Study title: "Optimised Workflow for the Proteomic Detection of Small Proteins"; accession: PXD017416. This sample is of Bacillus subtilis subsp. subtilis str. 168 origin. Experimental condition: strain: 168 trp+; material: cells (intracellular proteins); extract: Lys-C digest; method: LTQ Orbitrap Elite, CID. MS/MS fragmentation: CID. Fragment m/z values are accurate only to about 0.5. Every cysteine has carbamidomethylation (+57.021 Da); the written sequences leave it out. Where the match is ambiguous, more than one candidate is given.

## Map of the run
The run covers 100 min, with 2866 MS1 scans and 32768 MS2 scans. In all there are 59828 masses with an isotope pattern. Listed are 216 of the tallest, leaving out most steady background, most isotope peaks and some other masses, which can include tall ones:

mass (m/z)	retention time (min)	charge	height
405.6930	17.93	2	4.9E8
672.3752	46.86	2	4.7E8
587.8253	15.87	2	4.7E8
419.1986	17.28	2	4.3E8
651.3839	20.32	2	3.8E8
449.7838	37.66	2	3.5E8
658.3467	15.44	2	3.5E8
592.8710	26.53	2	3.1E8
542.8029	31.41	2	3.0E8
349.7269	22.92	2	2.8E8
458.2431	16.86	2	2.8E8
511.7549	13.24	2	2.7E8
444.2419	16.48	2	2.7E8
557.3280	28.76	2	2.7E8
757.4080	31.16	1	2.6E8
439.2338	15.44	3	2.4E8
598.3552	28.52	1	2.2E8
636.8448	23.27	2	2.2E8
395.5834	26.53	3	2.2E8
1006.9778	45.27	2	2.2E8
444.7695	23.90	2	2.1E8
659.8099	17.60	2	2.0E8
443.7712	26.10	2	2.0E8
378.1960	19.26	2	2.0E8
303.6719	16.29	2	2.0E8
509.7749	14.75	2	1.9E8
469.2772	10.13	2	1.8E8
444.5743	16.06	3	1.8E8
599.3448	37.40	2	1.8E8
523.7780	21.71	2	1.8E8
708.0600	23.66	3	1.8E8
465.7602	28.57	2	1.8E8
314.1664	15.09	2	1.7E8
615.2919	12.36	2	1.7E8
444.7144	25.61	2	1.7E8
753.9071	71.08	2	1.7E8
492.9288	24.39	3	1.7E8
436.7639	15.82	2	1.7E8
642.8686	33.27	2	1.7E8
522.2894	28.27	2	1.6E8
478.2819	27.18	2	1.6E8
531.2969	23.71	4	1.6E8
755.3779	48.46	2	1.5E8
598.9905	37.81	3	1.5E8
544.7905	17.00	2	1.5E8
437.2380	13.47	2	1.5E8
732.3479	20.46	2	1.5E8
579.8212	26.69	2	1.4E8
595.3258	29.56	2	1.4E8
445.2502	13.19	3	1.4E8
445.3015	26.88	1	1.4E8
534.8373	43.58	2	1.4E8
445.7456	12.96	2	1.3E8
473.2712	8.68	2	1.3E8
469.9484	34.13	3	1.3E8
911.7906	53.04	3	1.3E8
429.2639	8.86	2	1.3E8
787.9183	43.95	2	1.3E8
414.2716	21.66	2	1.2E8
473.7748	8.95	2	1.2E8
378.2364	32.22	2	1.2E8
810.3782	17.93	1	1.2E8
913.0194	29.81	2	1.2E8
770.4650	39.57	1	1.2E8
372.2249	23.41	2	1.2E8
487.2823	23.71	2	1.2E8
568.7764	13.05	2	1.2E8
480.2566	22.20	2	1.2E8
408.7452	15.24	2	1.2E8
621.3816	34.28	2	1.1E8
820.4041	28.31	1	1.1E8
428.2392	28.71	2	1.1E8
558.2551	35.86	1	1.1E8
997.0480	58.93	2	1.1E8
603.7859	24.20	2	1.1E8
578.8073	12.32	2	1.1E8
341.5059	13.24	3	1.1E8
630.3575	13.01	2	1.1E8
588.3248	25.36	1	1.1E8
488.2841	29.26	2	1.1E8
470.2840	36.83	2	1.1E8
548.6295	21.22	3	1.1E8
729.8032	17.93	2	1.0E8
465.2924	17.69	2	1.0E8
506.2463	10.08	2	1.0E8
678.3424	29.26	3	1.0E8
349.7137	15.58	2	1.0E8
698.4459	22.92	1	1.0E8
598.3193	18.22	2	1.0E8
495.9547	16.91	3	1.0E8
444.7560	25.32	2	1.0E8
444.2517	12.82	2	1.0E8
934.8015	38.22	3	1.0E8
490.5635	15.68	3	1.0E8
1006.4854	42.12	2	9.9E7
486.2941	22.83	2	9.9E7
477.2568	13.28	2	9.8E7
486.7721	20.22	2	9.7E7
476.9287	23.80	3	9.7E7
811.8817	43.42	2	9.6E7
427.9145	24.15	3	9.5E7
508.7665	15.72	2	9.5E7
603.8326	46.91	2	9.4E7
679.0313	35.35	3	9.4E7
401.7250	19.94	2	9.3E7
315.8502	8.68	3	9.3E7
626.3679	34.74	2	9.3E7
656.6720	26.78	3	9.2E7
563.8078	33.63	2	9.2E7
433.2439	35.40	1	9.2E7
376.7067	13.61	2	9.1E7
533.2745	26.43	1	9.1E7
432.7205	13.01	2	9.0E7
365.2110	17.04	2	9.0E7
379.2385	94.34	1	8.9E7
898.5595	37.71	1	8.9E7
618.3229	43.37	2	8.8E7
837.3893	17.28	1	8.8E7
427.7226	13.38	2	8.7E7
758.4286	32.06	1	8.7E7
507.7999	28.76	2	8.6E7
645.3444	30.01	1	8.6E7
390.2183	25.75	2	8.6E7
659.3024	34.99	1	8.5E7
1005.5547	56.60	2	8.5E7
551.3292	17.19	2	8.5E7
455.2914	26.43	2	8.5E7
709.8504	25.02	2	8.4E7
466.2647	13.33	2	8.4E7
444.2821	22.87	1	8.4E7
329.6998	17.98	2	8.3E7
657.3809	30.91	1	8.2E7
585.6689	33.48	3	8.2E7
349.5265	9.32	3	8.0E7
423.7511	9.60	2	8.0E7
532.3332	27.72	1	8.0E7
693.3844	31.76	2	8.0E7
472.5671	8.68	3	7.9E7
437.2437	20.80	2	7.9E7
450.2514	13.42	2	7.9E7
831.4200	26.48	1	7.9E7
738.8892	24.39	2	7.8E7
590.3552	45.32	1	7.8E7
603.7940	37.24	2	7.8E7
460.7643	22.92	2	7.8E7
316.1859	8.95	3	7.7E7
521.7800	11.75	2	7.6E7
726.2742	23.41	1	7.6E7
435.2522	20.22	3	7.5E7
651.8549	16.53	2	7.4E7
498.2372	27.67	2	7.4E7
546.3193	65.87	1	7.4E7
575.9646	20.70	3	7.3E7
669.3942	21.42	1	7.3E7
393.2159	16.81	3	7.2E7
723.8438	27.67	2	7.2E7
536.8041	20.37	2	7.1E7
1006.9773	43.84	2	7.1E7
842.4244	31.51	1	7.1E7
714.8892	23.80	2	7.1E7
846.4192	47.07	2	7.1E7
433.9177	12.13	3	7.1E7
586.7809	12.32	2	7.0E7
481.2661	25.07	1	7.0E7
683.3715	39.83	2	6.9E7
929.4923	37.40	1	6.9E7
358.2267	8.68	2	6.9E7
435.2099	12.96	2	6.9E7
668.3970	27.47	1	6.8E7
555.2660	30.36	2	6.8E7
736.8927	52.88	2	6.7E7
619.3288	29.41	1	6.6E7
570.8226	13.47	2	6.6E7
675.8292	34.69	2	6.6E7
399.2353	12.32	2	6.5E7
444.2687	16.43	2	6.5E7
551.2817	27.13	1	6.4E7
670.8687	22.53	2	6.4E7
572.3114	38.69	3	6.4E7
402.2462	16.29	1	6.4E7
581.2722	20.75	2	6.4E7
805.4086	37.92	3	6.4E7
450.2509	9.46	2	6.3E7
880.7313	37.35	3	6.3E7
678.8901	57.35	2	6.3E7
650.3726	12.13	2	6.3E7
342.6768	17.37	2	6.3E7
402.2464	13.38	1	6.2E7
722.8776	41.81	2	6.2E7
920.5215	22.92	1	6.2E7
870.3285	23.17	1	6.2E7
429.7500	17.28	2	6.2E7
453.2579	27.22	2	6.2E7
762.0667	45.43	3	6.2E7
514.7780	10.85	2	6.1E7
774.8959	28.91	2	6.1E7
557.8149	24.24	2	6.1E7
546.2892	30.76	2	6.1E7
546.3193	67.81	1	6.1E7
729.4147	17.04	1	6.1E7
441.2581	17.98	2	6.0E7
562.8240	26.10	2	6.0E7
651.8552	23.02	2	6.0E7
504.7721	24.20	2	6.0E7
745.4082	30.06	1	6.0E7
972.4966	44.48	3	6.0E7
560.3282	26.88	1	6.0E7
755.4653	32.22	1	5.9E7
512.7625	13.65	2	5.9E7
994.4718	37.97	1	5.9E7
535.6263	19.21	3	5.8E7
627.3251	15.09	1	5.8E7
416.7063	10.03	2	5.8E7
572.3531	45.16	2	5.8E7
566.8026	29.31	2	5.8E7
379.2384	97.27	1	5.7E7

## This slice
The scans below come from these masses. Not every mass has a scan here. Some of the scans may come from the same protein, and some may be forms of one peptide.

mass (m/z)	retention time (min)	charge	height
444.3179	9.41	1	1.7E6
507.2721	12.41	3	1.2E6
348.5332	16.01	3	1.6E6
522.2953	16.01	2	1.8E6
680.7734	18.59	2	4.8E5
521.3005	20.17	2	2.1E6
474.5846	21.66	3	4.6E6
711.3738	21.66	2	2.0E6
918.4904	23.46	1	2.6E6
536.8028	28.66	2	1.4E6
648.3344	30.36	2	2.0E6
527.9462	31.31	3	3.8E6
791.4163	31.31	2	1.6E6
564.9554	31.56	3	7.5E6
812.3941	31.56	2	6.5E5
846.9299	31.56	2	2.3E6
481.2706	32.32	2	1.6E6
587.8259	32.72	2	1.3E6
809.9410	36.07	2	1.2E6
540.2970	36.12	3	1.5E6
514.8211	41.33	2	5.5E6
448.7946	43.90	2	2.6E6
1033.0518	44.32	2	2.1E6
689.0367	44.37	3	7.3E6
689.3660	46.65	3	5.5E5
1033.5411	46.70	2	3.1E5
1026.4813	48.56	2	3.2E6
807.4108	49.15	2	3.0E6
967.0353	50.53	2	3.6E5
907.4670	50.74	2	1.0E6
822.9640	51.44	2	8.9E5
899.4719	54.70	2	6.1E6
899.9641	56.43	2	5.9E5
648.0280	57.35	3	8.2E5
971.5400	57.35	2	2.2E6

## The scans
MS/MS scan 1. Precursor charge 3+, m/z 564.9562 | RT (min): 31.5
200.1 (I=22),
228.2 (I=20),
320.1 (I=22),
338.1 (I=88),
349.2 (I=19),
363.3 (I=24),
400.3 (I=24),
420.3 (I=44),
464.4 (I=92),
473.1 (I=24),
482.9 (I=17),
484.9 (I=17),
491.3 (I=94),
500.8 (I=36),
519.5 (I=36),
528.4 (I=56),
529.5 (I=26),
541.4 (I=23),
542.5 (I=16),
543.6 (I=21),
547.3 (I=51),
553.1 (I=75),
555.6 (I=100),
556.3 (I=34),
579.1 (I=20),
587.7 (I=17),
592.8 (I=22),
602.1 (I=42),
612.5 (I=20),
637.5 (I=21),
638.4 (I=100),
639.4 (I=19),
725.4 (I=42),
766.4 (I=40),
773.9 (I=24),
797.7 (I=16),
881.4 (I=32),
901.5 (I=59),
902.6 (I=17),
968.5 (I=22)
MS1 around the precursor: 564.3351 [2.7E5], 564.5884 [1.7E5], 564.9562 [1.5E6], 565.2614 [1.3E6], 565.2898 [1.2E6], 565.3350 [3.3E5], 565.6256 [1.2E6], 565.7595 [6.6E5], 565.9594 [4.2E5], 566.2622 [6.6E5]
What it could be: {"VGRLGELSDQFASADK": 0.99}
Source protein: FMN-dependent NADH:quinone oxidoreductase 2 (azoR2, O32224)
Ions assigned: 420.3 [y4]; 491.3 [y5 +A]; 638.4 [y6 +F]; 320.1 [y6^2]; 766.4 [y7 +Q]; 881.4 [y8 +D]; 968.5 [y9 +S]; 484.9 [y9^2]; 541.4 [y10^2 +L]; 797.7 [y15^2]; 612.5 [b6]; 725.4 [b7 +L]; 363.3 [b7^2]; 464.4 [b9^2 +SD]; 528.4 [b10^2 +Q]; 602.1 [b11^2 +F]; 637.5 [b12^2 +A]; 773.9 [b15^2 +SAD]; 519.5 [b10-H2O^2]; 592.8 [b11-H2O^2]; 639.4 [y6 M+1]

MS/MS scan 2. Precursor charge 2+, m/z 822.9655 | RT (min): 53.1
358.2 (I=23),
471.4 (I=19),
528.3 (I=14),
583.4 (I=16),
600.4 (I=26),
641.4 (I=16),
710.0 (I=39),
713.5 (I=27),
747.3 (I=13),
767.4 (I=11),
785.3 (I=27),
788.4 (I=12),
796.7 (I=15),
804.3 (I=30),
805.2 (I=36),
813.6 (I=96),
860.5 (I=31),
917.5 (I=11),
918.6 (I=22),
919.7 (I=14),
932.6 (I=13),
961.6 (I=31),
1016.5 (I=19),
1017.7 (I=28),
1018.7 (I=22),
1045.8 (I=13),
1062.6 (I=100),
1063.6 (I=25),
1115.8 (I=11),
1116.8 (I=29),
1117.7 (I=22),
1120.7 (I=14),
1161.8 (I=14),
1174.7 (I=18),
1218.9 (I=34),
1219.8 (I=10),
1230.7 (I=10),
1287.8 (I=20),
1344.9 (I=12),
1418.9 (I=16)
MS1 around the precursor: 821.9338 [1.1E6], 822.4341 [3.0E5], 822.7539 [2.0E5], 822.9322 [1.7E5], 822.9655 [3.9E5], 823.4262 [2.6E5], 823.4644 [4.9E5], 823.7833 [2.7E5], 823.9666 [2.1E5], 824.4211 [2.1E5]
What it could be: {"LIAEGVTTFIEIGPGK": 0.99}
Source protein: Malonyl CoA-acyl carrier protein transacylase (fabD, P71019)
Ions assigned: 358.2 [y4]; 471.4 [y5 +I]; 600.4 [y6 +E]; 713.5 [y7 +I]; 860.5 [y8 +F]; 961.6 [y9 +T]; 1062.6 [y10 +T]; 1161.8 [y11 +V]; 1218.9 [y12 +G]; 1418.9 [y14 +AE]; 710.0 [y14^2]; 583.4 [b6]; 932.6 [b9 +TTF]; 1045.8 [b10 +I]; 1174.7 [b11 +E]; 1287.8 [b12 +I]; 1344.9 [b13 +G]; 767.4 [b8-H2O]; 813.6 [p-H2O^2]; 1063.6 [y10 M+1]; 1219.8 [y12 M+1]

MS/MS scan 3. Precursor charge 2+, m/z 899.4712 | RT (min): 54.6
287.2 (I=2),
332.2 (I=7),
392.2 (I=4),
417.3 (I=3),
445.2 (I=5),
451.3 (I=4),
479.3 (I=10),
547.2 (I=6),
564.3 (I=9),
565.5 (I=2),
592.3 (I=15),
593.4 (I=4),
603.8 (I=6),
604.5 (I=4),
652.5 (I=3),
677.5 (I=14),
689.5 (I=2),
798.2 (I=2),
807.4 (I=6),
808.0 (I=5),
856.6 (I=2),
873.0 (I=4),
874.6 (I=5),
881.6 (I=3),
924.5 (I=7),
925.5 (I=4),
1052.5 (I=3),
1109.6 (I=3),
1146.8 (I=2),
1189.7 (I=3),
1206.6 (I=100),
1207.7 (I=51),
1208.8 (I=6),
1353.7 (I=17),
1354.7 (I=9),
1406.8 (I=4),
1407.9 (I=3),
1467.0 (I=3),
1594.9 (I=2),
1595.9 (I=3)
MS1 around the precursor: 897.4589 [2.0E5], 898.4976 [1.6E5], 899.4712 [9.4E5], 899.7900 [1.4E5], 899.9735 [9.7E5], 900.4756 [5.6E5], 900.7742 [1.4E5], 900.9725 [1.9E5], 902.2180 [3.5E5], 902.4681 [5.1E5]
What it could be: {"IAFLFPGQGSQFIGMGK": 0.99}
Source protein: Malonyl CoA-acyl carrier protein transacylase (fabD, P71019)
Ions assigned: 392.2 [y4]; 652.5 [y6 +FI]; 924.5 [y9 +GSQ]; 1052.5 [y10 +Q]; 1109.6 [y11 +G]; 1206.6 [y12 +P]; 603.8 [y12^2]; 1353.7 [y13 +F]; 677.5 [y13^2]; 807.4 [y15^2 +FL]; 332.2 [b3 +IAF]; 445.2 [b4 +L]; 592.3 [b5 +F]; 689.5 [b6 +P]; 874.6 [b8 +GQ]; 1146.8 [b11 +GSQ]; 1406.8 [b13 +FI]; 1594.9 [b15 +GM]; 1189.7 [y12-NH3]; 1595.9 [y15-H2O]; 417.3 [a4]; 564.3 [a5]; 593.4 [b5 M+1]; 925.5 [y9 M+1]; 1207.7 [y12 M+1]; 1354.7 [y13 M+1]; 1407.9 [b13 M+1]

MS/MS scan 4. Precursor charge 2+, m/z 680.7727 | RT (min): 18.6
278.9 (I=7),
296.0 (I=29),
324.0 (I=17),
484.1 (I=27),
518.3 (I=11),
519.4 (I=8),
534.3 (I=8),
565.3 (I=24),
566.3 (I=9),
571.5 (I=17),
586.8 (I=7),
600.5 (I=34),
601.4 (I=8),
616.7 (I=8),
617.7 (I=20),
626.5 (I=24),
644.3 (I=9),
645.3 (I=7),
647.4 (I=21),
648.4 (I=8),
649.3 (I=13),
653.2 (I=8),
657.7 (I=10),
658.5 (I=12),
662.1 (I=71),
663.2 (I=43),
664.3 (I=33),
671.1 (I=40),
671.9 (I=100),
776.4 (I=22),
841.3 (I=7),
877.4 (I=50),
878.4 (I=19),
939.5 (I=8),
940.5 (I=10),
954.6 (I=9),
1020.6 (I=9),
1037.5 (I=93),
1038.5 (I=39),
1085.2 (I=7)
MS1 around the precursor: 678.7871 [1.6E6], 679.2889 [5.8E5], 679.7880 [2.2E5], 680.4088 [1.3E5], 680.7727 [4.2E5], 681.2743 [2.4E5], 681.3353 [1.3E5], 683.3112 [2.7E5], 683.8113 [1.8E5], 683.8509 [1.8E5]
What it could be: {"CYCTEEELEK": 0.99}
Source protein: Glutamate--tRNA ligase (gltX, P22250)
Ions assigned: 518.3 [y4]; 647.4 [y5 +E]; 776.4 [y6 +E]; 877.4 [y7 +T]; 1037.5 [y8 +C]; 600.5 [y9^2 +Y]; 324.0 [b2 +CY]; 484.1 [b3 +C]; 296.0 [a2]; 671.9 [p-H2O^2]; 648.4 [y5 M+1]; 878.4 [y7 M+1]; 1038.5 [y8 M+1]

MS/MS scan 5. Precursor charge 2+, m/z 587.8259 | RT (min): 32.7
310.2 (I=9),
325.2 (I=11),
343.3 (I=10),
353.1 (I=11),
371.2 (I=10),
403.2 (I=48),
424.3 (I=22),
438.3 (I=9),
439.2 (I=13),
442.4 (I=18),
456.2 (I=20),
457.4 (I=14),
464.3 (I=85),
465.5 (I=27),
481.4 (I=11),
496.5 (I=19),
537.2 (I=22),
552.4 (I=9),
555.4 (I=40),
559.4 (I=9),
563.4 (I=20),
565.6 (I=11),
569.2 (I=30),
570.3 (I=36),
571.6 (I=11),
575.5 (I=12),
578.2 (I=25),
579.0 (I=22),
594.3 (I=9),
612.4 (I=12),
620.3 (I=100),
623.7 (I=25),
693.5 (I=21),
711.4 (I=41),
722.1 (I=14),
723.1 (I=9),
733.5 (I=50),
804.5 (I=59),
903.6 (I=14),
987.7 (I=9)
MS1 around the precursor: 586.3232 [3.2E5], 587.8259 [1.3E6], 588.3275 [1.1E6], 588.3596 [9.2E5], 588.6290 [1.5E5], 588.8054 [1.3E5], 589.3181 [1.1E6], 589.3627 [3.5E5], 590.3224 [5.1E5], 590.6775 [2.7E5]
What it could be: {"EAAVALGVPYGK": 0.99}
Source protein: Arginine transport system permease protein ArtQ (artQ, P54536)
Ions assigned: 464.3 [y4]; 563.4 [y5 +V]; 620.3 [y6 +G]; 733.5 [y7 +L]; 804.5 [y8 +A]; 403.2 [y8^2]; 903.6 [y9 +V]; 371.2 [b4]; 442.4 [b5 +A]; 555.4 [b6 +L]; 612.4 [b7 +G]; 711.4 [b8 +V]; 424.3 [b5-H2O]; 693.5 [b8-H2O]; 343.3 [a4]; 465.5 [y4 M+1]

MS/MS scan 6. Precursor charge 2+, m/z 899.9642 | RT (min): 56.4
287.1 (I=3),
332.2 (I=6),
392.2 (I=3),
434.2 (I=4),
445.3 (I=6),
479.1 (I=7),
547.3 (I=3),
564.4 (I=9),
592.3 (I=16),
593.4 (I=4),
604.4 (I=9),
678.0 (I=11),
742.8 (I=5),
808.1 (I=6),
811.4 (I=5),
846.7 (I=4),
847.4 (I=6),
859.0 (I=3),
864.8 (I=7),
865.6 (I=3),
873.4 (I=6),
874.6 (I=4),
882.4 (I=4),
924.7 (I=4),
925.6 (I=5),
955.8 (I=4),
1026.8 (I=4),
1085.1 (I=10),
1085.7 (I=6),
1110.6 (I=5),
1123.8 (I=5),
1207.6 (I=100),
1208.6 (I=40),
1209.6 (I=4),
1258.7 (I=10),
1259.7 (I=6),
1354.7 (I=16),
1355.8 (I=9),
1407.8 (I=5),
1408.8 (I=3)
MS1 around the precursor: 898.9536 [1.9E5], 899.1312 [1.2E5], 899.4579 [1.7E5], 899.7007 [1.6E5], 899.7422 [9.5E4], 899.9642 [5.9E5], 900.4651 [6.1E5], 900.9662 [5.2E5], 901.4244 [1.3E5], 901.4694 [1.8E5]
Compared with scan 3, the neutral mass is about 0.99 Da heavier. Shared peaks include that scan's b3, b4, b5, y4 and y13^2.
What it could be: {"IAFLFPGQGSQ(+0.98)FIGMGK": 0.80, "IAFLFPGQ(+0.98)GSQFIGMGK": 0.10}
Too few site-determining ions to place the modification firmly.
Source protein: Malonyl CoA-acyl carrier protein transacylase (fabD, P71019)
Ions assigned for the leading candidate: 392.2 [y4]; 925.6 [y9]; 1110.6 [y11 +GQ]; 1207.6 [y12 +P]; 604.4 [y12^2]; 1354.7 [y13 +F]; 678.0 [y13^2]; 808.1 [y15^2 +FL]; 332.2 [b3 +IAF]; 445.3 [b4 +L]; 592.3 [b5 +F]; 1407.8 [b13]; 564.4 [a5]; 593.4 [b5 M+1]; 1208.6 [y12 M+1]; 1355.8 [y13 M+1]; 1408.8 [b13 M+1]

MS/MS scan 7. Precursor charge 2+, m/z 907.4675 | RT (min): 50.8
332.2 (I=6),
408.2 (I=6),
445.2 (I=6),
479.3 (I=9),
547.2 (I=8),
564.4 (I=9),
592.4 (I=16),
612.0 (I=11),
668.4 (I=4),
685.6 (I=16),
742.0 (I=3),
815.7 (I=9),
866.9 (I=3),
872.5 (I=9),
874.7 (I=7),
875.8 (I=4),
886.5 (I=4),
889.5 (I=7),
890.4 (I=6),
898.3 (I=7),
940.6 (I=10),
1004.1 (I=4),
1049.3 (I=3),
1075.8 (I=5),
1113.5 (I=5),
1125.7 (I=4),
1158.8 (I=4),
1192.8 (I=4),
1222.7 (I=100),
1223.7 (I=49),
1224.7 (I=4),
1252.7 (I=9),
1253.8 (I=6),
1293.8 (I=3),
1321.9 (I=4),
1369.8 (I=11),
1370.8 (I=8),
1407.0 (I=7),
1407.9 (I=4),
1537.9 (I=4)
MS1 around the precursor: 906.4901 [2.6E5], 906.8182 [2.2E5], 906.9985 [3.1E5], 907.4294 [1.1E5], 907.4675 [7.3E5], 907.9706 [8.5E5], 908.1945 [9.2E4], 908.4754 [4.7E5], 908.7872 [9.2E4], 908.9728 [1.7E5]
Relative to scan 3, the neutral mass is about 15.99 Da heavier. Shared peaks include scan 3's b3, b4, b5, b8 and b13. Shifted by that mass: scan 3's y4 to 408.2, y6 to 668.4, y9 to 940.6, y11 to 1125.7, y12 to 1222.7.
What it could be: {"IAFLFPGQGSQFIGM(+15.99)GK": 0.99}
Source protein: Malonyl CoA-acyl carrier protein transacylase (fabD, P71019)
Ions assigned: 408.2 [y4]; 668.4 [y6 +FI]; 940.6 [y9 +GSQ]; 1125.7 [y11 +GQ]; 1222.7 [y12 +P]; 612.0 [y12^2]; 1369.8 [y13 +F]; 685.6 [y13^2]; 742.0 [y14^2 +L]; 815.7 [y15^2 +F]; 332.2 [b3 +IAF]; 445.2 [b4 +L]; 592.4 [b5 +F]; 874.7 [b8 +PGQ]; 1293.8 [b12]; 1407.0 [b13 +I]; 564.4 [a5]; 875.8 [b8 M+1]; 1223.7 [y12 M+1]; 1370.8 [y13 M+1]; 1407.9 [b13 M+1]

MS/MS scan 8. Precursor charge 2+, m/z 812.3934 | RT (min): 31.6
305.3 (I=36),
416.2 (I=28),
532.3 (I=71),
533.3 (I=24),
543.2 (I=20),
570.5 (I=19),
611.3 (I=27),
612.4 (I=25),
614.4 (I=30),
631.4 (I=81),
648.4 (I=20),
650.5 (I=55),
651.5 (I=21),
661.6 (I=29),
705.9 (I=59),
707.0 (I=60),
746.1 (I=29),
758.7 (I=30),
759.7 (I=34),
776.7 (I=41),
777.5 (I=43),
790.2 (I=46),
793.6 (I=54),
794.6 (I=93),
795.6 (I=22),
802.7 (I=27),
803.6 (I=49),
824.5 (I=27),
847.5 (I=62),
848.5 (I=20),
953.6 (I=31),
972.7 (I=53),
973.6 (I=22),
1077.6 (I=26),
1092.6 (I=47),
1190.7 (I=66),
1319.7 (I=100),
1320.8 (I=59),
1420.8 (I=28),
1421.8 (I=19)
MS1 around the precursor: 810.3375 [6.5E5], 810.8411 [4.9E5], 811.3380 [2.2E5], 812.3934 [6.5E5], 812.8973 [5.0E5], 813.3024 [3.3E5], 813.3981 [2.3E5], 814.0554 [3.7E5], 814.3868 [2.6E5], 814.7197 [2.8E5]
What it could be: no peptide assigned

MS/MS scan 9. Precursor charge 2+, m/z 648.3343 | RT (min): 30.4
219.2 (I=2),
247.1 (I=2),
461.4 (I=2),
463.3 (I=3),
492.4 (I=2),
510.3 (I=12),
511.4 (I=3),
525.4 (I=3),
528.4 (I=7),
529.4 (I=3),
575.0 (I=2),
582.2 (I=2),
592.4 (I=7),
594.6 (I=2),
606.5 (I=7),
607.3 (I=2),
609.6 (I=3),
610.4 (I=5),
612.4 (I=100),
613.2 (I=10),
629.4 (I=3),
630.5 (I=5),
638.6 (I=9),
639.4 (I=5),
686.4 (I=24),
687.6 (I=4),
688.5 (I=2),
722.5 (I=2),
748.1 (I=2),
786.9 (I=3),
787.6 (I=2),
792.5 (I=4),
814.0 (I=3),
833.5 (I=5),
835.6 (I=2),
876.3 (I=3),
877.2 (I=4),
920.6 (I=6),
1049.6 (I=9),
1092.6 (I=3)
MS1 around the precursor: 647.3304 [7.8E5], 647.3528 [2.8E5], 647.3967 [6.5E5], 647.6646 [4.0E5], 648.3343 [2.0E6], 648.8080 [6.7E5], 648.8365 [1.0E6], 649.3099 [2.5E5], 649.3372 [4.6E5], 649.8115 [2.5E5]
What it could be: {"FVESFPQTGVGK": 0.99}
Source protein: 2,3-dihydroxybenzoate-AMP ligase (dhbE, P40871)
Ions assigned: 461.4 [y5]; 686.4 [y7 +PQ]; 833.5 [y8 +F]; 920.6 [y9 +S]; 1049.6 [y10 +E]; 525.4 [y10^2]; 247.1 [b2 +FV]; 463.3 [b4 +ES]; 610.4 [b5 +F]; 1092.6 [b10]; 592.4 [b5-H2O]; 219.2 [a2]; 687.6 [y7 M+1]

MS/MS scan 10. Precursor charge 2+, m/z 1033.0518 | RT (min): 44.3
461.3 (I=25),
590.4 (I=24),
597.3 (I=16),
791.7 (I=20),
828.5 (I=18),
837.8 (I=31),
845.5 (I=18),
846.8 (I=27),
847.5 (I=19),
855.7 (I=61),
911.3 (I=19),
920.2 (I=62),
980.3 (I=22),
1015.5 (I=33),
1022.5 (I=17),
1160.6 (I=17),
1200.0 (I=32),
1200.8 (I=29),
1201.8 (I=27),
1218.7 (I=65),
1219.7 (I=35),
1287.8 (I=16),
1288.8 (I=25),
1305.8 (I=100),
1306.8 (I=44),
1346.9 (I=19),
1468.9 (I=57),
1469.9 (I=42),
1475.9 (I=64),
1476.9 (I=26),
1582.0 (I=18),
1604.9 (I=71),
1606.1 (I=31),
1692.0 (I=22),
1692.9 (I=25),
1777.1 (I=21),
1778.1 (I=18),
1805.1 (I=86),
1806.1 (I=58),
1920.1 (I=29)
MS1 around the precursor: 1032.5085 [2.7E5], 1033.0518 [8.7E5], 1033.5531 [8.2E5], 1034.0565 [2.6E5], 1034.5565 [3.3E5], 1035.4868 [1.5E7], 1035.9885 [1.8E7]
What it could be: {"LIEQLYSPVRFEESINK": 0.99}
Source protein: Malonyl CoA-acyl carrier protein transacylase (fabD, P71019)
Ions assigned: 461.3 [y4]; 590.4 [y5 +E]; 1022.5 [y8 +RFE]; 1218.7 [y10 +PV]; 1305.8 [y11 +S]; 1468.9 [y12 +Y]; 1582.0 [y13 +L]; 791.7 [y13^2]; 855.7 [y14^2 +Q]; 920.2 [y15^2 +E]; 597.3 [b5]; 847.5 [b7 +YS]; 1346.9 [b11]; 1475.9 [b12 +E]; 1604.9 [b13 +E]; 1692.0 [b14 +S]; 1805.1 [b15 +I]; 1287.8 [y11-H2O]; 911.3 [y15-H2O^2]; 1777.1 [a15]; 846.8 [b14^2 or y14-H2O^2]; 1219.7 [y10 M+1]; 1306.8 [y11 M+1]; 1469.9 [y12 M+1]; 1476.9 [b12 M+1]; 1606.1 [b13 M+1]; 1806.1 [b15 M+1]

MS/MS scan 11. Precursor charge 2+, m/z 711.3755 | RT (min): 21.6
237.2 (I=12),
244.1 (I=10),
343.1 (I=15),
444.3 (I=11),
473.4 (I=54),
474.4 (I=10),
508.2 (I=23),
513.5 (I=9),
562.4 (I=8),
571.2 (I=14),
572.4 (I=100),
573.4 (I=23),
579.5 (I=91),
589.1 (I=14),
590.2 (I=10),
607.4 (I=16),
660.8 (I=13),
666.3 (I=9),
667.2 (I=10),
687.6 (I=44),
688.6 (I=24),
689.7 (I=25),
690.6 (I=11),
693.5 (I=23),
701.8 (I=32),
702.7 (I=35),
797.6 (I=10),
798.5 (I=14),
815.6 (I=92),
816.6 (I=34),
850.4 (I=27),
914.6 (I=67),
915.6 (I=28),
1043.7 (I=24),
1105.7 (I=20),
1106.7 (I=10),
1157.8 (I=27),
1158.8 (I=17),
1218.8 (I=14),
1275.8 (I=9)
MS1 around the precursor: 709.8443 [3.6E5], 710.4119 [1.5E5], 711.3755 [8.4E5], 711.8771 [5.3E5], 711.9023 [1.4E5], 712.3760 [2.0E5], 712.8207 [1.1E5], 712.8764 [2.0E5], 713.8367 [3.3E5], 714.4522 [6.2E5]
What it could be: {"TYNEVQDVRIGK": 0.99}
Source protein: Phosphoribosylformylglycinamidine synthase subunit PurS (purS, P12049)
Ions assigned: 473.4 [y4]; 572.4 [y5 +V]; 687.6 [y6 +D]; 815.6 [y7 +Q]; 914.6 [y8 +V]; 1043.7 [y9 +E]; 1157.8 [y10 +N]; 579.5 [y10^2]; 508.2 [b4]; 607.4 [b5 +V]; 850.4 [b7 +QD]; 1105.7 [b9 +VR]; 1218.8 [b10 +I]; 1275.8 [b11 +G]; 797.6 [y7-H2O]; 798.5 [y7-NH3]; 513.5 [y9-H2O^2]; 237.2 [a2]; 702.7 [p-H2O^2]; 474.4 [y4 M+1]; 573.4 [y5 M+1]; 688.6 [y6 M+1]; 816.6 [y7 M+1]; 915.6 [y8 M+1]; 1106.7 [b9 M+1]; 1158.8 [y10 M+1]

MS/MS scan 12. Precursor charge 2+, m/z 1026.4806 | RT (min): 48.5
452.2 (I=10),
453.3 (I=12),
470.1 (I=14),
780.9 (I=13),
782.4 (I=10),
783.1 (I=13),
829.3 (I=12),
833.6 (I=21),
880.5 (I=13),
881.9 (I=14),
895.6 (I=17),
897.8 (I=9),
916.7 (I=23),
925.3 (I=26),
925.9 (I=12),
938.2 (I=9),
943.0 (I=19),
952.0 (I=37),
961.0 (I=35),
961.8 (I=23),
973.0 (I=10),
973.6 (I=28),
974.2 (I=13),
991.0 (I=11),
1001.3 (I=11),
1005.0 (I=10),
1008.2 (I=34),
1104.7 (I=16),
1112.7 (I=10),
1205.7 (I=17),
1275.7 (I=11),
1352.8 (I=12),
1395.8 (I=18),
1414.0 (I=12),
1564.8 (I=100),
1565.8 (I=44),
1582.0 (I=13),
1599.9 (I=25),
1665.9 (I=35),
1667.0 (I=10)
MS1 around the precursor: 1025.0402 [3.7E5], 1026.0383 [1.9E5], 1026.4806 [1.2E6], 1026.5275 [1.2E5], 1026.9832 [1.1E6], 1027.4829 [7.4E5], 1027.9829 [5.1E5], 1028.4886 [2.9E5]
What it could be: {"ESGITPDFTAGHSLGEYSAL": 0.99}
Source protein: Malonyl CoA-acyl carrier protein transacylase (fabD, P71019)
Ions assigned: 453.3 [y4]; 1104.7 [y11]; 1205.7 [y12 +T]; 1352.8 [y13 +F]; 1564.8 [y15 +PD]; 783.1 [y15^2]; 1665.9 [y16 +T]; 833.6 [y16^2]; 1599.9 [b16]; 961.0 [b19^2 +YSA]; 1395.8 [b14-H2O]; 952.0 [b19-H2O^2]; 1565.8 [y15 M+1]; 1667.0 [y16 M+1]

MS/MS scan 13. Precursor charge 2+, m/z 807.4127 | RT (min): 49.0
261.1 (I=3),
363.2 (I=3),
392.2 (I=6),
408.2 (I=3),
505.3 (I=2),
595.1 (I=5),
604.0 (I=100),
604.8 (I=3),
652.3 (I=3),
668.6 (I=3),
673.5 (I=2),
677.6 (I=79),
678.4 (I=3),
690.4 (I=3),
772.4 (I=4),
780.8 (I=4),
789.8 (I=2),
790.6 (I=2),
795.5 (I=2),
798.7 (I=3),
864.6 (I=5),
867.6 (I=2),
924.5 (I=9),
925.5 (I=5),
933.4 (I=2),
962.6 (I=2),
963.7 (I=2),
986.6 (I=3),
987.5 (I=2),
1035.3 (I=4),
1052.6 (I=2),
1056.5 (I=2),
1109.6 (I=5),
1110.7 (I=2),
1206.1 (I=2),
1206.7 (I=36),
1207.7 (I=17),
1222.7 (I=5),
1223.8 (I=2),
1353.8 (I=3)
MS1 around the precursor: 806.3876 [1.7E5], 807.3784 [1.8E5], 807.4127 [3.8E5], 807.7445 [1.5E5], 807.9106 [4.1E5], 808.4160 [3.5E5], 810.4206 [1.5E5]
Compared with scan 3, the neutral mass is about 184.12 Da lighter. Shared peaks include scan 3's y4, y6, y9, y10, y12, y12^2, y13 and y13^2. Shifted by that mass: scan 3's b4 to 261.1 (b2 here), b5 to 408.2 (b3 here), b8 to 690.4 (b6 here), b11 to 962.6 (b9 here), b13 to 1222.7 (b11 here).
What it could be: {"FLFPGQGSQFIGMGK": 0.99}
Source protein: Malonyl CoA-acyl carrier protein transacylase (fabD, P71019)
Ions assigned: 392.2 [y4]; 652.3 [y6 +FI]; 924.5 [y9 +GSQ]; 1052.6 [y10 +Q]; 1206.7 [y12 +PG]; 604.0 [y12^2]; 1353.8 [y13 +F]; 677.6 [y13^2]; 261.1 [b2 +FL]; 408.2 [b3 +F]; 690.4 [b6 +PGQ]; 962.6 [b9 +GSQ]; 1222.7 [b11 +FI]; 925.5 [y9 M+1]; 1207.7 [y12 M+1]; 1223.8 [b11 M+1]

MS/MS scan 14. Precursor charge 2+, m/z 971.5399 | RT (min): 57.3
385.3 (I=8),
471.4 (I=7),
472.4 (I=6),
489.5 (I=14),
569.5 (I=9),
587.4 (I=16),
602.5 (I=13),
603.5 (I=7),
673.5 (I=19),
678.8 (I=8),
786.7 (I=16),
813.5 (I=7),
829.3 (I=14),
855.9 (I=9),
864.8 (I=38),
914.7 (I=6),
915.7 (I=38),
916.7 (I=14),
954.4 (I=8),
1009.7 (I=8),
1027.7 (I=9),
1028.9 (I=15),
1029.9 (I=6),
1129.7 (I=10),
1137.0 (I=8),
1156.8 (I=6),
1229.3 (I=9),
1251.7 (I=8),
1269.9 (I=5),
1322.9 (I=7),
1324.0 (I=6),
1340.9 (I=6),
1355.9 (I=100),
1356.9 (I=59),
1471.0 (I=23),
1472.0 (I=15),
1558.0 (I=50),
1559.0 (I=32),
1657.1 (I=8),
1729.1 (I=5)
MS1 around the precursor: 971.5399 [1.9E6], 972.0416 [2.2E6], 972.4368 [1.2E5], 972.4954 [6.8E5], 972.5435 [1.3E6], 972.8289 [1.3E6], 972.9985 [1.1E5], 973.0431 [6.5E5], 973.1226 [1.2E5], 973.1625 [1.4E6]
What it could be: {"TIAVSDPETIELAIQTLK": 0.99}
Source protein: Malonyl CoA-acyl carrier protein transacylase (fabD, P71019)
Ions assigned: 489.5 [y4]; 602.5 [y5 +I]; 673.5 [y6 +A]; 786.7 [y7 +L]; 915.7 [y8 +E]; 1028.9 [y9 +I]; 1129.7 [y10 +T]; 1355.9 [y12 +PE]; 678.8 [y12^2]; 1471.0 [y13 +D]; 1558.0 [y14 +S]; 1657.1 [y15 +V]; 829.3 [y15^2]; 864.8 [y16^2 +A]; 385.3 [b4]; 587.4 [b6 +SD]; 813.5 [b8 +PE]; 914.7 [b9 +T]; 1027.7 [b10 +I]; 1156.8 [b11 +E]; 1269.9 [b12 +L]; 1340.9 [b13 +A]; 471.4 [y4-H2O]; 569.5 [b6-H2O]; 1009.7 [b10-H2O]; 1251.7 [b12-H2O]; 1322.9 [b13-H2O]; 603.5 [y5 M+1]; 916.7 [y8 M+1]; 1029.9 [y9 M+1]; 1324.0 [b13-H2O M+1]; 1356.9 [y12 M+1]; 1472.0 [y13 M+1]; 1559.0 [y14 M+1]

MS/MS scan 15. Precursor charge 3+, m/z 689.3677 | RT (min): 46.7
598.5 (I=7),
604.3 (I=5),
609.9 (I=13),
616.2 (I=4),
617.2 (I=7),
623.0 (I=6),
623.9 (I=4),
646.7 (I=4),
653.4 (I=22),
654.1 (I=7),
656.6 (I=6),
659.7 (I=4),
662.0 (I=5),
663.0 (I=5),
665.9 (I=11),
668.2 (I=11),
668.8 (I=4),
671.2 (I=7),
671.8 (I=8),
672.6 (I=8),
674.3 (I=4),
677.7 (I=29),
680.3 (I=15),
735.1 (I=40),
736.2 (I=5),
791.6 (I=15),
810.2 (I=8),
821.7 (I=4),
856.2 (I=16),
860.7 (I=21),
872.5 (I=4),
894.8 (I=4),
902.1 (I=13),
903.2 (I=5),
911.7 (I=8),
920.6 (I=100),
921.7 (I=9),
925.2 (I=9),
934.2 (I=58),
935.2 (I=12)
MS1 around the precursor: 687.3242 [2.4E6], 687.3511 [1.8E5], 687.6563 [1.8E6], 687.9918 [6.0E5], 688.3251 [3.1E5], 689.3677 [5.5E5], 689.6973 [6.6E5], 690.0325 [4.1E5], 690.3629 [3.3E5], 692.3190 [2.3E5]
What it could be: {"LIEQ(+0.98)LYSPVRFEESINK": 0.95}
Source protein: Malonyl CoA-acyl carrier protein transacylase (fabD, P71019)
Ions assigned: 609.9 [y10^2]; 653.4 [y11^2 +S]; 735.1 [y12^2 +Y]; 791.6 [y13^2 +L]; 856.2 [y14^2 +Q(+0.98)]; 920.6 [y15^2 +E]; 598.5 [b5]

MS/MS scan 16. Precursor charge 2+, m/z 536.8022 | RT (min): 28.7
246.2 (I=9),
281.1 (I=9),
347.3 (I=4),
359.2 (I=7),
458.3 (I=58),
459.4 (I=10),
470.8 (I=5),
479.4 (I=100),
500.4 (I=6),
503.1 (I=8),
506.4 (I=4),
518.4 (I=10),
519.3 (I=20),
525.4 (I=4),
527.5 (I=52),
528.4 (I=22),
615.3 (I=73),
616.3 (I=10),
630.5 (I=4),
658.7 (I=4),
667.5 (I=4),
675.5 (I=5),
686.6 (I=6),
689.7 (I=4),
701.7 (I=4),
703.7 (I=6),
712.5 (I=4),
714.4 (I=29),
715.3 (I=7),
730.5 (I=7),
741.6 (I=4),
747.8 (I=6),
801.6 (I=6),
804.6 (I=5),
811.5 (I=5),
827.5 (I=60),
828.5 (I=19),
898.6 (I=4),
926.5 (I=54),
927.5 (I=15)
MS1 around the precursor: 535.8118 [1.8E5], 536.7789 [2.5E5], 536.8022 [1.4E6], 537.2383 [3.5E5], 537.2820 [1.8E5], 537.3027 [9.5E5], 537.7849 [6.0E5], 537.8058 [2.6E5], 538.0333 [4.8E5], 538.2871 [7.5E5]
What it could be: {"DRDLDVLVK": 0.99}
Source protein: Phosphoribosylformylglycinamidine synthase subunit PurS (purS, P12049)
Ions assigned: 246.2 [y2 +VK]; 458.3 [y4 +VL]; 801.6 [y7 +DLD]; 479.4 [y8^2 +R]; 500.4 [b4]; 615.3 [b5 +D]; 714.4 [b6 +V]; 827.5 [b7 +L]; 926.5 [b8 +V]; 898.6 [a8]; 527.5 [p-H2O^2]; 459.4 [y4 M+1]; 616.3 [b5 M+1]; 715.3 [b6 M+1]; 828.5 [b7 M+1]; 927.5 [b8 M+1]

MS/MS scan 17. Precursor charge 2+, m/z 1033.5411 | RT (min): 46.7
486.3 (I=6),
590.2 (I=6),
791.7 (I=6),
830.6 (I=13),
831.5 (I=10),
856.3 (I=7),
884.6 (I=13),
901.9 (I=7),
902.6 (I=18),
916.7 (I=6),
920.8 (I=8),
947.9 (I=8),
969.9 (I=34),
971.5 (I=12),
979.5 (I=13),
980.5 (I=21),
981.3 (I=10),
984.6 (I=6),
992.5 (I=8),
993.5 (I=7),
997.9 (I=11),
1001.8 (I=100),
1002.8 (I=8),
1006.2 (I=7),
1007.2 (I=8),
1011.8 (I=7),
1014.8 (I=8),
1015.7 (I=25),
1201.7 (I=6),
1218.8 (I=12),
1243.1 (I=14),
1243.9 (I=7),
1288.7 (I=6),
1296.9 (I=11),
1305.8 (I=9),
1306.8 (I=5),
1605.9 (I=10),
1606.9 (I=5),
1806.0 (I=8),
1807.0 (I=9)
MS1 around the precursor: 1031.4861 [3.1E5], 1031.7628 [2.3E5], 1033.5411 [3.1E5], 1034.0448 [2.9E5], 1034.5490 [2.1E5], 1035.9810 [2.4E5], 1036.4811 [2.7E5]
Same neutral mass as scan 15, in a different charge state and at about the same time. Recurring here: scan 15's y13^2, y14^2 and y15^2.
What it could be: {"LIEQ(+0.98)LYSPVRFEESINK": 0.95}
Source protein: Malonyl CoA-acyl carrier protein transacylase (fabD, P71019)
Ions assigned: 590.2 [y5]; 1218.8 [y10]; 1305.8 [y11 +S]; 791.7 [y13^2 +LY]; 856.3 [y14^2 +Q(+0.98)]; 920.8 [y15^2 +E]; 1605.9 [b13]; 1806.0 [b15 +SI]; 1201.7 [y10-NH3]; 1288.7 [y11-NH3]; 830.6 [b7-H2O]; 1306.8 [y11 M+1]; 1606.9 [b13 M+1]; 1807.0 [b15 M+1]

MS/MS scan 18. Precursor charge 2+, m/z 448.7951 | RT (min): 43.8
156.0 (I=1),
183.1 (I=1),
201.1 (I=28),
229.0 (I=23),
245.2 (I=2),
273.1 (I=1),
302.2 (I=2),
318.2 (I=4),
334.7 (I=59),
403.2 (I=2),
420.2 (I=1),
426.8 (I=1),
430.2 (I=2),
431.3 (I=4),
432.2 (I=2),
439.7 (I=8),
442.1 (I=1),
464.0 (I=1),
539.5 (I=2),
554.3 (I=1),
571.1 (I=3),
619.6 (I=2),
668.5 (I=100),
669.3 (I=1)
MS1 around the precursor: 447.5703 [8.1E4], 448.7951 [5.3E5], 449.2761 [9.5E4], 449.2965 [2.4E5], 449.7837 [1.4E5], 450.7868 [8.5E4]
What it could be: {"DIPVLIVK": 0.25}
Source protein: Stress response protein NhaX (nhaX, O07552), if the peptide is right
Ions assigned: 571.1 [y5]; 668.5 [y6 +P]; 334.7 [y6^2]; 229.0 [b2 +DI]; 201.1 [a2]; 439.7 [p-H2O^2]; 669.3 [y6 M+1]

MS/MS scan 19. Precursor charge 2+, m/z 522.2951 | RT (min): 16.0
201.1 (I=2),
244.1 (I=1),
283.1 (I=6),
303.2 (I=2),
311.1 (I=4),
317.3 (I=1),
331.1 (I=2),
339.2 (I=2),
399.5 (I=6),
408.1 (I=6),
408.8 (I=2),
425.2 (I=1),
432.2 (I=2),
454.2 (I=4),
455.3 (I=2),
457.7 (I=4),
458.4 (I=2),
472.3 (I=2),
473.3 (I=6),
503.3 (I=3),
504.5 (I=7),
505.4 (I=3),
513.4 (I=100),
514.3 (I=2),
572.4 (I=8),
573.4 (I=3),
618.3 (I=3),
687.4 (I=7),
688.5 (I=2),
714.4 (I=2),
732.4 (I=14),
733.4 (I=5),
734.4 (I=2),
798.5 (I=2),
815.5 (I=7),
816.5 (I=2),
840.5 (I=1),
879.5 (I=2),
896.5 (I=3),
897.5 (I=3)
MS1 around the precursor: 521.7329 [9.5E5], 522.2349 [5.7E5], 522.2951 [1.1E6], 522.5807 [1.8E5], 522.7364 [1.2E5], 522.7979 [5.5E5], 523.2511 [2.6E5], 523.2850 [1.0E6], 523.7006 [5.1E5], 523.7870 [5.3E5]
Against scan 11, the neutral mass is about 378.16 Da lighter. The peaks in common include scan 11's y4, y5, y6 and y7. Shifted by that mass: that scan's b7 to 472.3 (b4 here), b10 to 840.5 (b7 here).
What it could be: {"EVQDVRIGK": 0.99}
Source protein: Phosphoribosylformylglycinamidine synthase subunit PurS (purS, P12049)
Ions assigned: 317.3 [y3 +IGK]; 473.3 [y4 +R]; 572.4 [y5 +V]; 687.4 [y6 +D]; 815.5 [y7 +Q]; 457.7 [y8^2 +V]; 472.3 [b4]; 840.5 [b7 +VRI]; 896.5 [y8-H2O]; 339.2 [b3-H2O]; 454.2 [b4-H2O]; 879.5 [b8-H2O]; 513.4 [p-H2O^2]; 573.4 [y5 M+1]; 688.5 [y6 M+1]; 816.5 [y7 M+1]

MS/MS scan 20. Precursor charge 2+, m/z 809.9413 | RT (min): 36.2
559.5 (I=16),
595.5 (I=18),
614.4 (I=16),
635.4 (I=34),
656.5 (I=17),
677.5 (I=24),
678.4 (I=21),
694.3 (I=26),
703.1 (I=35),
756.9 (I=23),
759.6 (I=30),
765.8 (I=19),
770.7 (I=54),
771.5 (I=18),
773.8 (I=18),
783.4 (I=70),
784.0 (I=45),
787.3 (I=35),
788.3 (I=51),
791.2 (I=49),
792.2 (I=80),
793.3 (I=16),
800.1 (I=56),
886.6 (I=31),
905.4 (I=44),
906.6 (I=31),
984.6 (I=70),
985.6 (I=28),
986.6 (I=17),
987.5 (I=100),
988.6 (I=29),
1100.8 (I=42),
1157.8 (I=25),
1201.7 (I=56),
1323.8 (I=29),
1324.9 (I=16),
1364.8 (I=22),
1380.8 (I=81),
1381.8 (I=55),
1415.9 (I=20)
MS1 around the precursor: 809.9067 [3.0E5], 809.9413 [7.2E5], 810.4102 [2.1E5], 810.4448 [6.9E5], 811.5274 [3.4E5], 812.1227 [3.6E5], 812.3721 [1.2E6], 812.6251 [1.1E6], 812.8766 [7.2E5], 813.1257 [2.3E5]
What it could be: {"THGPELPQSIELIGK": 0.99}
Source protein: Glutamate--tRNA ligase (gltX, P22250)
Ions assigned: 559.5 [y5]; 759.6 [y7 +SI]; 984.6 [y9 +PQ]; 1323.8 [y12 +PEL]; 1380.8 [y13 +G]; 635.4 [b6]; 595.5 [b11^2]; 1415.9 [b13 +LI]; 985.6 [y9 M+1]; 1324.9 [y12 M+1]; 1381.8 [y13 M+1]

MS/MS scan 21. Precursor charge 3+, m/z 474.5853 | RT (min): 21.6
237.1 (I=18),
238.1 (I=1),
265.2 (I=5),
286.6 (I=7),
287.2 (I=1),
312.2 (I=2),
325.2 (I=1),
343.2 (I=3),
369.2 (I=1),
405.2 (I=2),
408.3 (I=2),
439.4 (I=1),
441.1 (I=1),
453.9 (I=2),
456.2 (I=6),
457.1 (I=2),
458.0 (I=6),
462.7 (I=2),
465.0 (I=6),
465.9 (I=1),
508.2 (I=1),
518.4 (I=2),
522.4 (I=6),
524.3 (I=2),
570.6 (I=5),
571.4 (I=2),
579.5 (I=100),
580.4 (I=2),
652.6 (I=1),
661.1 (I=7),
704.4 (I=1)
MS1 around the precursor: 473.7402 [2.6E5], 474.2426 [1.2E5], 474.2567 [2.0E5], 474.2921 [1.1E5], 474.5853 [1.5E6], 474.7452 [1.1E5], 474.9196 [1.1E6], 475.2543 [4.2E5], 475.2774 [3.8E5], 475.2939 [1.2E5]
What it could be: {"TYNEVQDVRIGK": 0.99}
Source protein: Phosphoribosylformylglycinamidine synthase subunit PurS (purS, P12049)
Ions assigned: 286.6 [y5^2]; 458.0 [y8^2 +VQD]; 522.4 [y9^2 +E]; 579.5 [y10^2 +N]; 661.1 [y11^2 +Y]; 265.2 [b2 +TY]; 456.2 [y4-NH3]; 237.1 [a2 or y4^2]; 457.1 [y4-NH3 M+1]

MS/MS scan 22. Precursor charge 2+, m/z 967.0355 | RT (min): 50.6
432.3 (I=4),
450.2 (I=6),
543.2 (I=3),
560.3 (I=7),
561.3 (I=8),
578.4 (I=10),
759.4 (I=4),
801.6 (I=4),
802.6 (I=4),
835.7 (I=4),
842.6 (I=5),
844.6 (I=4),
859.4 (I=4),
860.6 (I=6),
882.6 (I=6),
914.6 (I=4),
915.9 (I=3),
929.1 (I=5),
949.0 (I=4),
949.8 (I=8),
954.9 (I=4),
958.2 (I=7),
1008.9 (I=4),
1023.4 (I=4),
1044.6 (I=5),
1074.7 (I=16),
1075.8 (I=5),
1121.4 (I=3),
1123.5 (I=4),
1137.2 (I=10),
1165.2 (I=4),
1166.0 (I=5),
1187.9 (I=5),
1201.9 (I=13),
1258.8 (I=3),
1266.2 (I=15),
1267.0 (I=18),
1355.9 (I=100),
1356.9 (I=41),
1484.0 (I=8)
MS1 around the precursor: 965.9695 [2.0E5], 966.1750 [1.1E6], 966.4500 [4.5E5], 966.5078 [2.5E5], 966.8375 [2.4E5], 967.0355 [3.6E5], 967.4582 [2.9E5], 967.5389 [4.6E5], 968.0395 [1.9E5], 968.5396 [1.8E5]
What it could be: {"TYNAQPALLTTSIAVLEK": 0.90}
Source protein: Malonyl CoA-acyl carrier protein transacylase (fabD, P71019)
Ions assigned: 759.4 [y7]; 860.6 [y8 +T]; 1074.7 [y10 +LT]; 1187.9 [y11 +L]; 1258.8 [y12 +A]; 1355.9 [y13 +P]; 1484.0 [y14 +Q]; 450.2 [b4]; 578.4 [b5 +Q]; 859.4 [b8 +PAL]; 432.3 [b4-H2O]; 560.3 [b5-H2O]; 561.3 [b5-NH3]; 958.2 [p-H2O^2]; 1075.8 [y10 M+1]; 1356.9 [y13 M+1]

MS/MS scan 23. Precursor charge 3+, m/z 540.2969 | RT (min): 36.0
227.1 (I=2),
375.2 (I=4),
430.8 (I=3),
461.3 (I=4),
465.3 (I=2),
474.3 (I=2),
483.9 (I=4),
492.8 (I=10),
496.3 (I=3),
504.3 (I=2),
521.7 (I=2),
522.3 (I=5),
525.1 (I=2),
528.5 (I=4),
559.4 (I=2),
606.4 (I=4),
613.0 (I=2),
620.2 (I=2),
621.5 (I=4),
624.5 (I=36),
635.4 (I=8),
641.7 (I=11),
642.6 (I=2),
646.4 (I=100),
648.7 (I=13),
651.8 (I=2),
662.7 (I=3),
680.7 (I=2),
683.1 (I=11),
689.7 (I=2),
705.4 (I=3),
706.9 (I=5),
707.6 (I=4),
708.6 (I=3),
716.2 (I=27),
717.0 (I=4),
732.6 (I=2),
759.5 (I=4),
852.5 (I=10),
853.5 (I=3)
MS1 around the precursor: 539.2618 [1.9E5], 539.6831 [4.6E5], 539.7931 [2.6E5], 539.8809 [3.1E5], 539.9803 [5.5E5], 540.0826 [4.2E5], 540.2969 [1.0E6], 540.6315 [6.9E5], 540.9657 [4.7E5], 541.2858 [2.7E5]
What it could be: {"THGPELPQSIELIGK": 0.90}
Source protein: Glutamate--tRNA ligase (gltX, P22250)
Ions assigned: 559.4 [y5]; 492.8 [y9^2]; 522.3 [b5]; 635.4 [b6 +L]; 430.8 [b8^2 +PQ]; 375.2 [b4-H2O]; 504.3 [b5-H2O]

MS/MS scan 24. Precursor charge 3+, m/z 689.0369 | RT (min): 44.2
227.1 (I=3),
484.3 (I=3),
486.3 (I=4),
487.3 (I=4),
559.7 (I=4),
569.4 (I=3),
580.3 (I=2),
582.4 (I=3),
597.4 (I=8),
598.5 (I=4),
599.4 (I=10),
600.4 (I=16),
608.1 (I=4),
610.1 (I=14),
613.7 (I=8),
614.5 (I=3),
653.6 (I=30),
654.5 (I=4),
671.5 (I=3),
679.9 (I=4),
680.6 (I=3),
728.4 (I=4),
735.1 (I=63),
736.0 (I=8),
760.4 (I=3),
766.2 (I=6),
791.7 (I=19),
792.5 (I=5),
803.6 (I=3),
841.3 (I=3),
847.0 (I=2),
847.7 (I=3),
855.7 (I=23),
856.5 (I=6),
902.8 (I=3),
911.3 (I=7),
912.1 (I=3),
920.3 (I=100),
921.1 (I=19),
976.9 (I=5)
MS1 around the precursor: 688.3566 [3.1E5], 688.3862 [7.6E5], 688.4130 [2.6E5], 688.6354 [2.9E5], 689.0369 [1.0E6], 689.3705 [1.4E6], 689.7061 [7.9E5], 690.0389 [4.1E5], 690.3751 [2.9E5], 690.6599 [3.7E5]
The same neutral mass as scan 10, at another charge and at about the same time. Recurring here: that scan's b5, y13^2, y14^2 and y15^2.
What it could be: {"LIEQLYSPVRFEESINK": 0.99}
Source protein: Malonyl CoA-acyl carrier protein transacylase (fabD, P71019)
Ions assigned: 610.1 [y10^2]; 653.6 [y11^2 +S]; 735.1 [y12^2 +Y]; 791.7 [y13^2 +L]; 855.7 [y14^2 +Q]; 920.3 [y15^2 +E]; 227.1 [b2 +LI]; 484.3 [b4 +EQ]; 597.4 [b5 +L]; 760.4 [b6 +Y]; 600.4 [b10^2]; 580.3 [b5-NH3]; 598.5 [b5 M+1]

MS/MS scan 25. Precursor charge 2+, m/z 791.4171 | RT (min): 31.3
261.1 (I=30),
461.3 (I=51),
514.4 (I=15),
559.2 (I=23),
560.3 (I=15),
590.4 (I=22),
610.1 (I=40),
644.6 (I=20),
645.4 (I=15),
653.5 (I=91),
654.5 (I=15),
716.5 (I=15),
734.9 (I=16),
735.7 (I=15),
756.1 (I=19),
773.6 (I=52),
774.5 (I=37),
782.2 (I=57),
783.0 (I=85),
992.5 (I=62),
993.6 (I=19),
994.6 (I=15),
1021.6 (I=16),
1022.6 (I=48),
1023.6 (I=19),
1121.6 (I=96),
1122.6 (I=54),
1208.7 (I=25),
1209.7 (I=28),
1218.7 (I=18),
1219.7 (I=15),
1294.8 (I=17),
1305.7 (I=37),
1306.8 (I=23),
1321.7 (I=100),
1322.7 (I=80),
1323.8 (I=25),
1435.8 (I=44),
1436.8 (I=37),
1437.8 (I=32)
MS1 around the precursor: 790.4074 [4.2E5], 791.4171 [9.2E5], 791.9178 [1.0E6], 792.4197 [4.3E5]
Against scan 24, this peptide measures about 483.27 Da lighter. The peaks in common include that scan's y10^2, y11^2 and y12^2.
What it could be: {"LYSPVRFEESINK": 0.99}
Source protein: Malonyl CoA-acyl carrier protein transacylase (fabD, P71019)
Ions assigned: 261.1 [y2 +NK]; 590.4 [y5 +ESI]; 1022.6 [y8 +RFE]; 1121.6 [y9 +V]; 1218.7 [y10 +P]; 610.1 [y10^2]; 1305.7 [y11 +S]; 653.5 [y11^2]; 734.9 [y12^2 +Y]; 560.3 [b5]; 716.5 [b6 +R]; 992.5 [b8 +FE]; 1208.7 [b10 +ES]; 1321.7 [b11 +I]; 1435.8 [b12 +N]; 644.6 [y11-H2O^2]; 461.3 [y4 or b4]; 782.2 [p-H2O^2]; 993.6 [b8 M+1]; 1023.6 [y8 M+1]; 1122.6 [y9 M+1]; 1219.7 [y10 M+1]; 1306.8 [y11 M+1]; 1322.7 [b11 M+1]; 1436.8 [b12 M+1]

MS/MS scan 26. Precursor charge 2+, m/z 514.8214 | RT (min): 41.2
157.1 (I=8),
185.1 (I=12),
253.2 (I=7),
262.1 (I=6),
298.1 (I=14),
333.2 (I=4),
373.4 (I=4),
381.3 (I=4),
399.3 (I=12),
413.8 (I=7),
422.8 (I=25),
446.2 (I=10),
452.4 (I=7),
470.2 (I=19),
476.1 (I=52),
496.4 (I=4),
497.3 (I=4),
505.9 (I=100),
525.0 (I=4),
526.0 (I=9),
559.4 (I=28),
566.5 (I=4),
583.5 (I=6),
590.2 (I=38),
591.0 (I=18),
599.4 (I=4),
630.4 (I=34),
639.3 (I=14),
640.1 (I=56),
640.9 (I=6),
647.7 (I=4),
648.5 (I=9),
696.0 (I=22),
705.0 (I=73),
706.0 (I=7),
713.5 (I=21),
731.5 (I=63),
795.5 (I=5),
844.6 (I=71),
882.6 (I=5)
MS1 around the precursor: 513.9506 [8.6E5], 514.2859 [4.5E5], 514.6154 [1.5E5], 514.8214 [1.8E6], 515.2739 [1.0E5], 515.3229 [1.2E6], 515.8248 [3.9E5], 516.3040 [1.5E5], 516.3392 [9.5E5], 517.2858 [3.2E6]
What it could be: {"ALLTAIDLAK": 0.99}
Source protein: Stress response protein NhaX (nhaX, O07552)
Ions assigned: 446.2 [y4]; 559.4 [y5 +I]; 630.4 [y6 +A]; 731.5 [y7 +T]; 844.6 [y8 +L]; 422.8 [y8^2]; 185.1 [b2 +AL]; 298.1 [b3 +L]; 399.3 [b4 +T]; 470.2 [b5 +A]; 583.5 [b6 +I]; 882.6 [b9 +DLA]; 713.5 [y7-H2O]; 413.8 [y8-H2O^2]; 381.3 [b4-H2O]; 452.4 [b5-H2O]; 157.1 [a2]; 505.9 [p-H2O^2]

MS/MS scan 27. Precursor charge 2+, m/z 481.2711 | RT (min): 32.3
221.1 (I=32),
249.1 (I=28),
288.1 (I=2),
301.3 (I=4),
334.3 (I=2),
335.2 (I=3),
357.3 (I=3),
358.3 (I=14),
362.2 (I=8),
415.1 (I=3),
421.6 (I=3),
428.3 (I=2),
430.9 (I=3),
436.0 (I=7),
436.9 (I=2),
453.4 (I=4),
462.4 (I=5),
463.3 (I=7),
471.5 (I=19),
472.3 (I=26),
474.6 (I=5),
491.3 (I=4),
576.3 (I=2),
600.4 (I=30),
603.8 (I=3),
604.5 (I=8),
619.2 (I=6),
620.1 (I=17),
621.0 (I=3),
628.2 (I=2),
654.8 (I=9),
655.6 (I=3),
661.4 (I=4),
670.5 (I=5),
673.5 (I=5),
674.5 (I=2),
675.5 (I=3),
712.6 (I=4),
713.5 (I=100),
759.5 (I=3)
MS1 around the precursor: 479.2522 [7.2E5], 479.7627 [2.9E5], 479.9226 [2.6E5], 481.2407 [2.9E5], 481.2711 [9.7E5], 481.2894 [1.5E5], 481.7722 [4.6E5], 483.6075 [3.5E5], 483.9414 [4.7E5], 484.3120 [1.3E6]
Compared with scan 2, the neutral mass is about 683.39 Da lighter. Shared peaks include that scan's y4, y5, y6 and y7. Moved by the same mass: that scan's b9 to 249.1 (b2 here), b10 to 362.2 (b3 here), b11 to 491.3 (b4 here), b12 to 604.5 (b5 here), b13 to 661.4 (b6 here).
What it could be: {"TFIEIGPGK": 0.99}
Source protein: Malonyl CoA-acyl carrier protein transacylase (fabD, P71019)
Ions assigned: 301.3 [y3 +PGK]; 358.3 [y4 +G]; 471.5 [y5 +I]; 600.4 [y6 +E]; 713.5 [y7 +I]; 357.3 [y7^2]; 430.9 [y8^2 +F]; 249.1 [b2 +TF]; 362.2 [b3 +I]; 491.3 [b4 +E]; 604.5 [b5 +I]; 661.4 [b6 +G]; 453.4 [y5-H2O]; 221.1 [a2]; 334.3 [a3]; 463.3 [a4]; 472.3 [p-H2O^2]

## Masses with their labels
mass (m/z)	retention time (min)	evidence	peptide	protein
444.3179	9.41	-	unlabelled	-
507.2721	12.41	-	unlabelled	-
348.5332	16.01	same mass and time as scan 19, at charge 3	EVQDVRIGK	purS
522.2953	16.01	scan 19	EVQDVRIGK	purS
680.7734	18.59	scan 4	CYCTEEELEK	gltX
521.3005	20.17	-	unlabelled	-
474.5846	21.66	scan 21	TYNEVQDVRIGK	purS
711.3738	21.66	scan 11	TYNEVQDVRIGK	purS
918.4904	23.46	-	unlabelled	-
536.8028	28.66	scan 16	DRDLDVLVK	purS
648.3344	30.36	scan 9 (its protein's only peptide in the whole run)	FVESFPQTGVGK	dhbE (rests on one peptide)
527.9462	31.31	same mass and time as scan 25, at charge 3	LYSPVRFEESINK	fabD
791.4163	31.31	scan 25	LYSPVRFEESINK	fabD
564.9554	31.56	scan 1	VGRLGELSDQFASADK	azoR2
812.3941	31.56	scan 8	unlabelled	-
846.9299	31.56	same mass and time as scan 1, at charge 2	VGRLGELSDQFASADK	azoR2
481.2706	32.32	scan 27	TFIEIGPGK	fabD
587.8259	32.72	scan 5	EAAVALGVPYGK	artQ
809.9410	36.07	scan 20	THGPELPQSIELIGK	gltX
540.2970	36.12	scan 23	THGPELPQSIELIGK	gltX
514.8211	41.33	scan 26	ALLTAIDLAK	nhaX
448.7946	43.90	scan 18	DIPVLIVK (only a guess)	nhaX, if the peptide is right
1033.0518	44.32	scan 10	LIEQLYSPVRFEESINK	fabD
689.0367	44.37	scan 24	LIEQLYSPVRFEESINK	fabD
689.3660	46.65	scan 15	LIEQ(+0.98)LYSPVRFEESINK	fabD
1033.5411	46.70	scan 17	LIEQ(+0.98)LYSPVRFEESINK	fabD
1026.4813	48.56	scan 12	ESGITPDFTAGHSLGEYSAL	fabD
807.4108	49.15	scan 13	FLFPGQGSQFIGMGK	fabD
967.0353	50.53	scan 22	TYNAQPALLTTSIAVLEK	fabD
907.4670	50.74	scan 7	IAFLFPGQGSQFIGM(+15.99)GK	fabD
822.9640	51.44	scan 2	LIAEGVTTFIEIGPGK	fabD
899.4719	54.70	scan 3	IAFLFPGQGSQFIGMGK	fabD
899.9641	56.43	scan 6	IAFLFPGQGSQ(+0.98)FIGMGK (site uncertain)	fabD
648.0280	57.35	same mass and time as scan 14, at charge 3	TIAVSDPETIELAIQTLK	fabD
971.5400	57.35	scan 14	TIAVSDPETIELAIQTLK	fabD

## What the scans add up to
- Scans 2, 3, 6, 7, 10, 12, 13, 14, 15, 17, 22, 24, 25 and 27: 9 peptides of Malonyl CoA-acyl carrier protein transacylase (fabD, P71019). These scans cover residues 4-20, 59-76, 79-98, 247-279 and 294-311 of its 317 residues.
- Scans 4, 20 and 23: 2 peptides of Glutamate--tRNA ligase (gltX, P22250). These scans cover residues 108-117 and 459-473 of its 483 residues.
- Scans 11, 16, 19 and 21: 3 peptides of Phosphoribosylformylglycinamidine synthase subunit PurS (purS, P12049). These scans cover residues 30-41 and 51-59 of its 84 residues.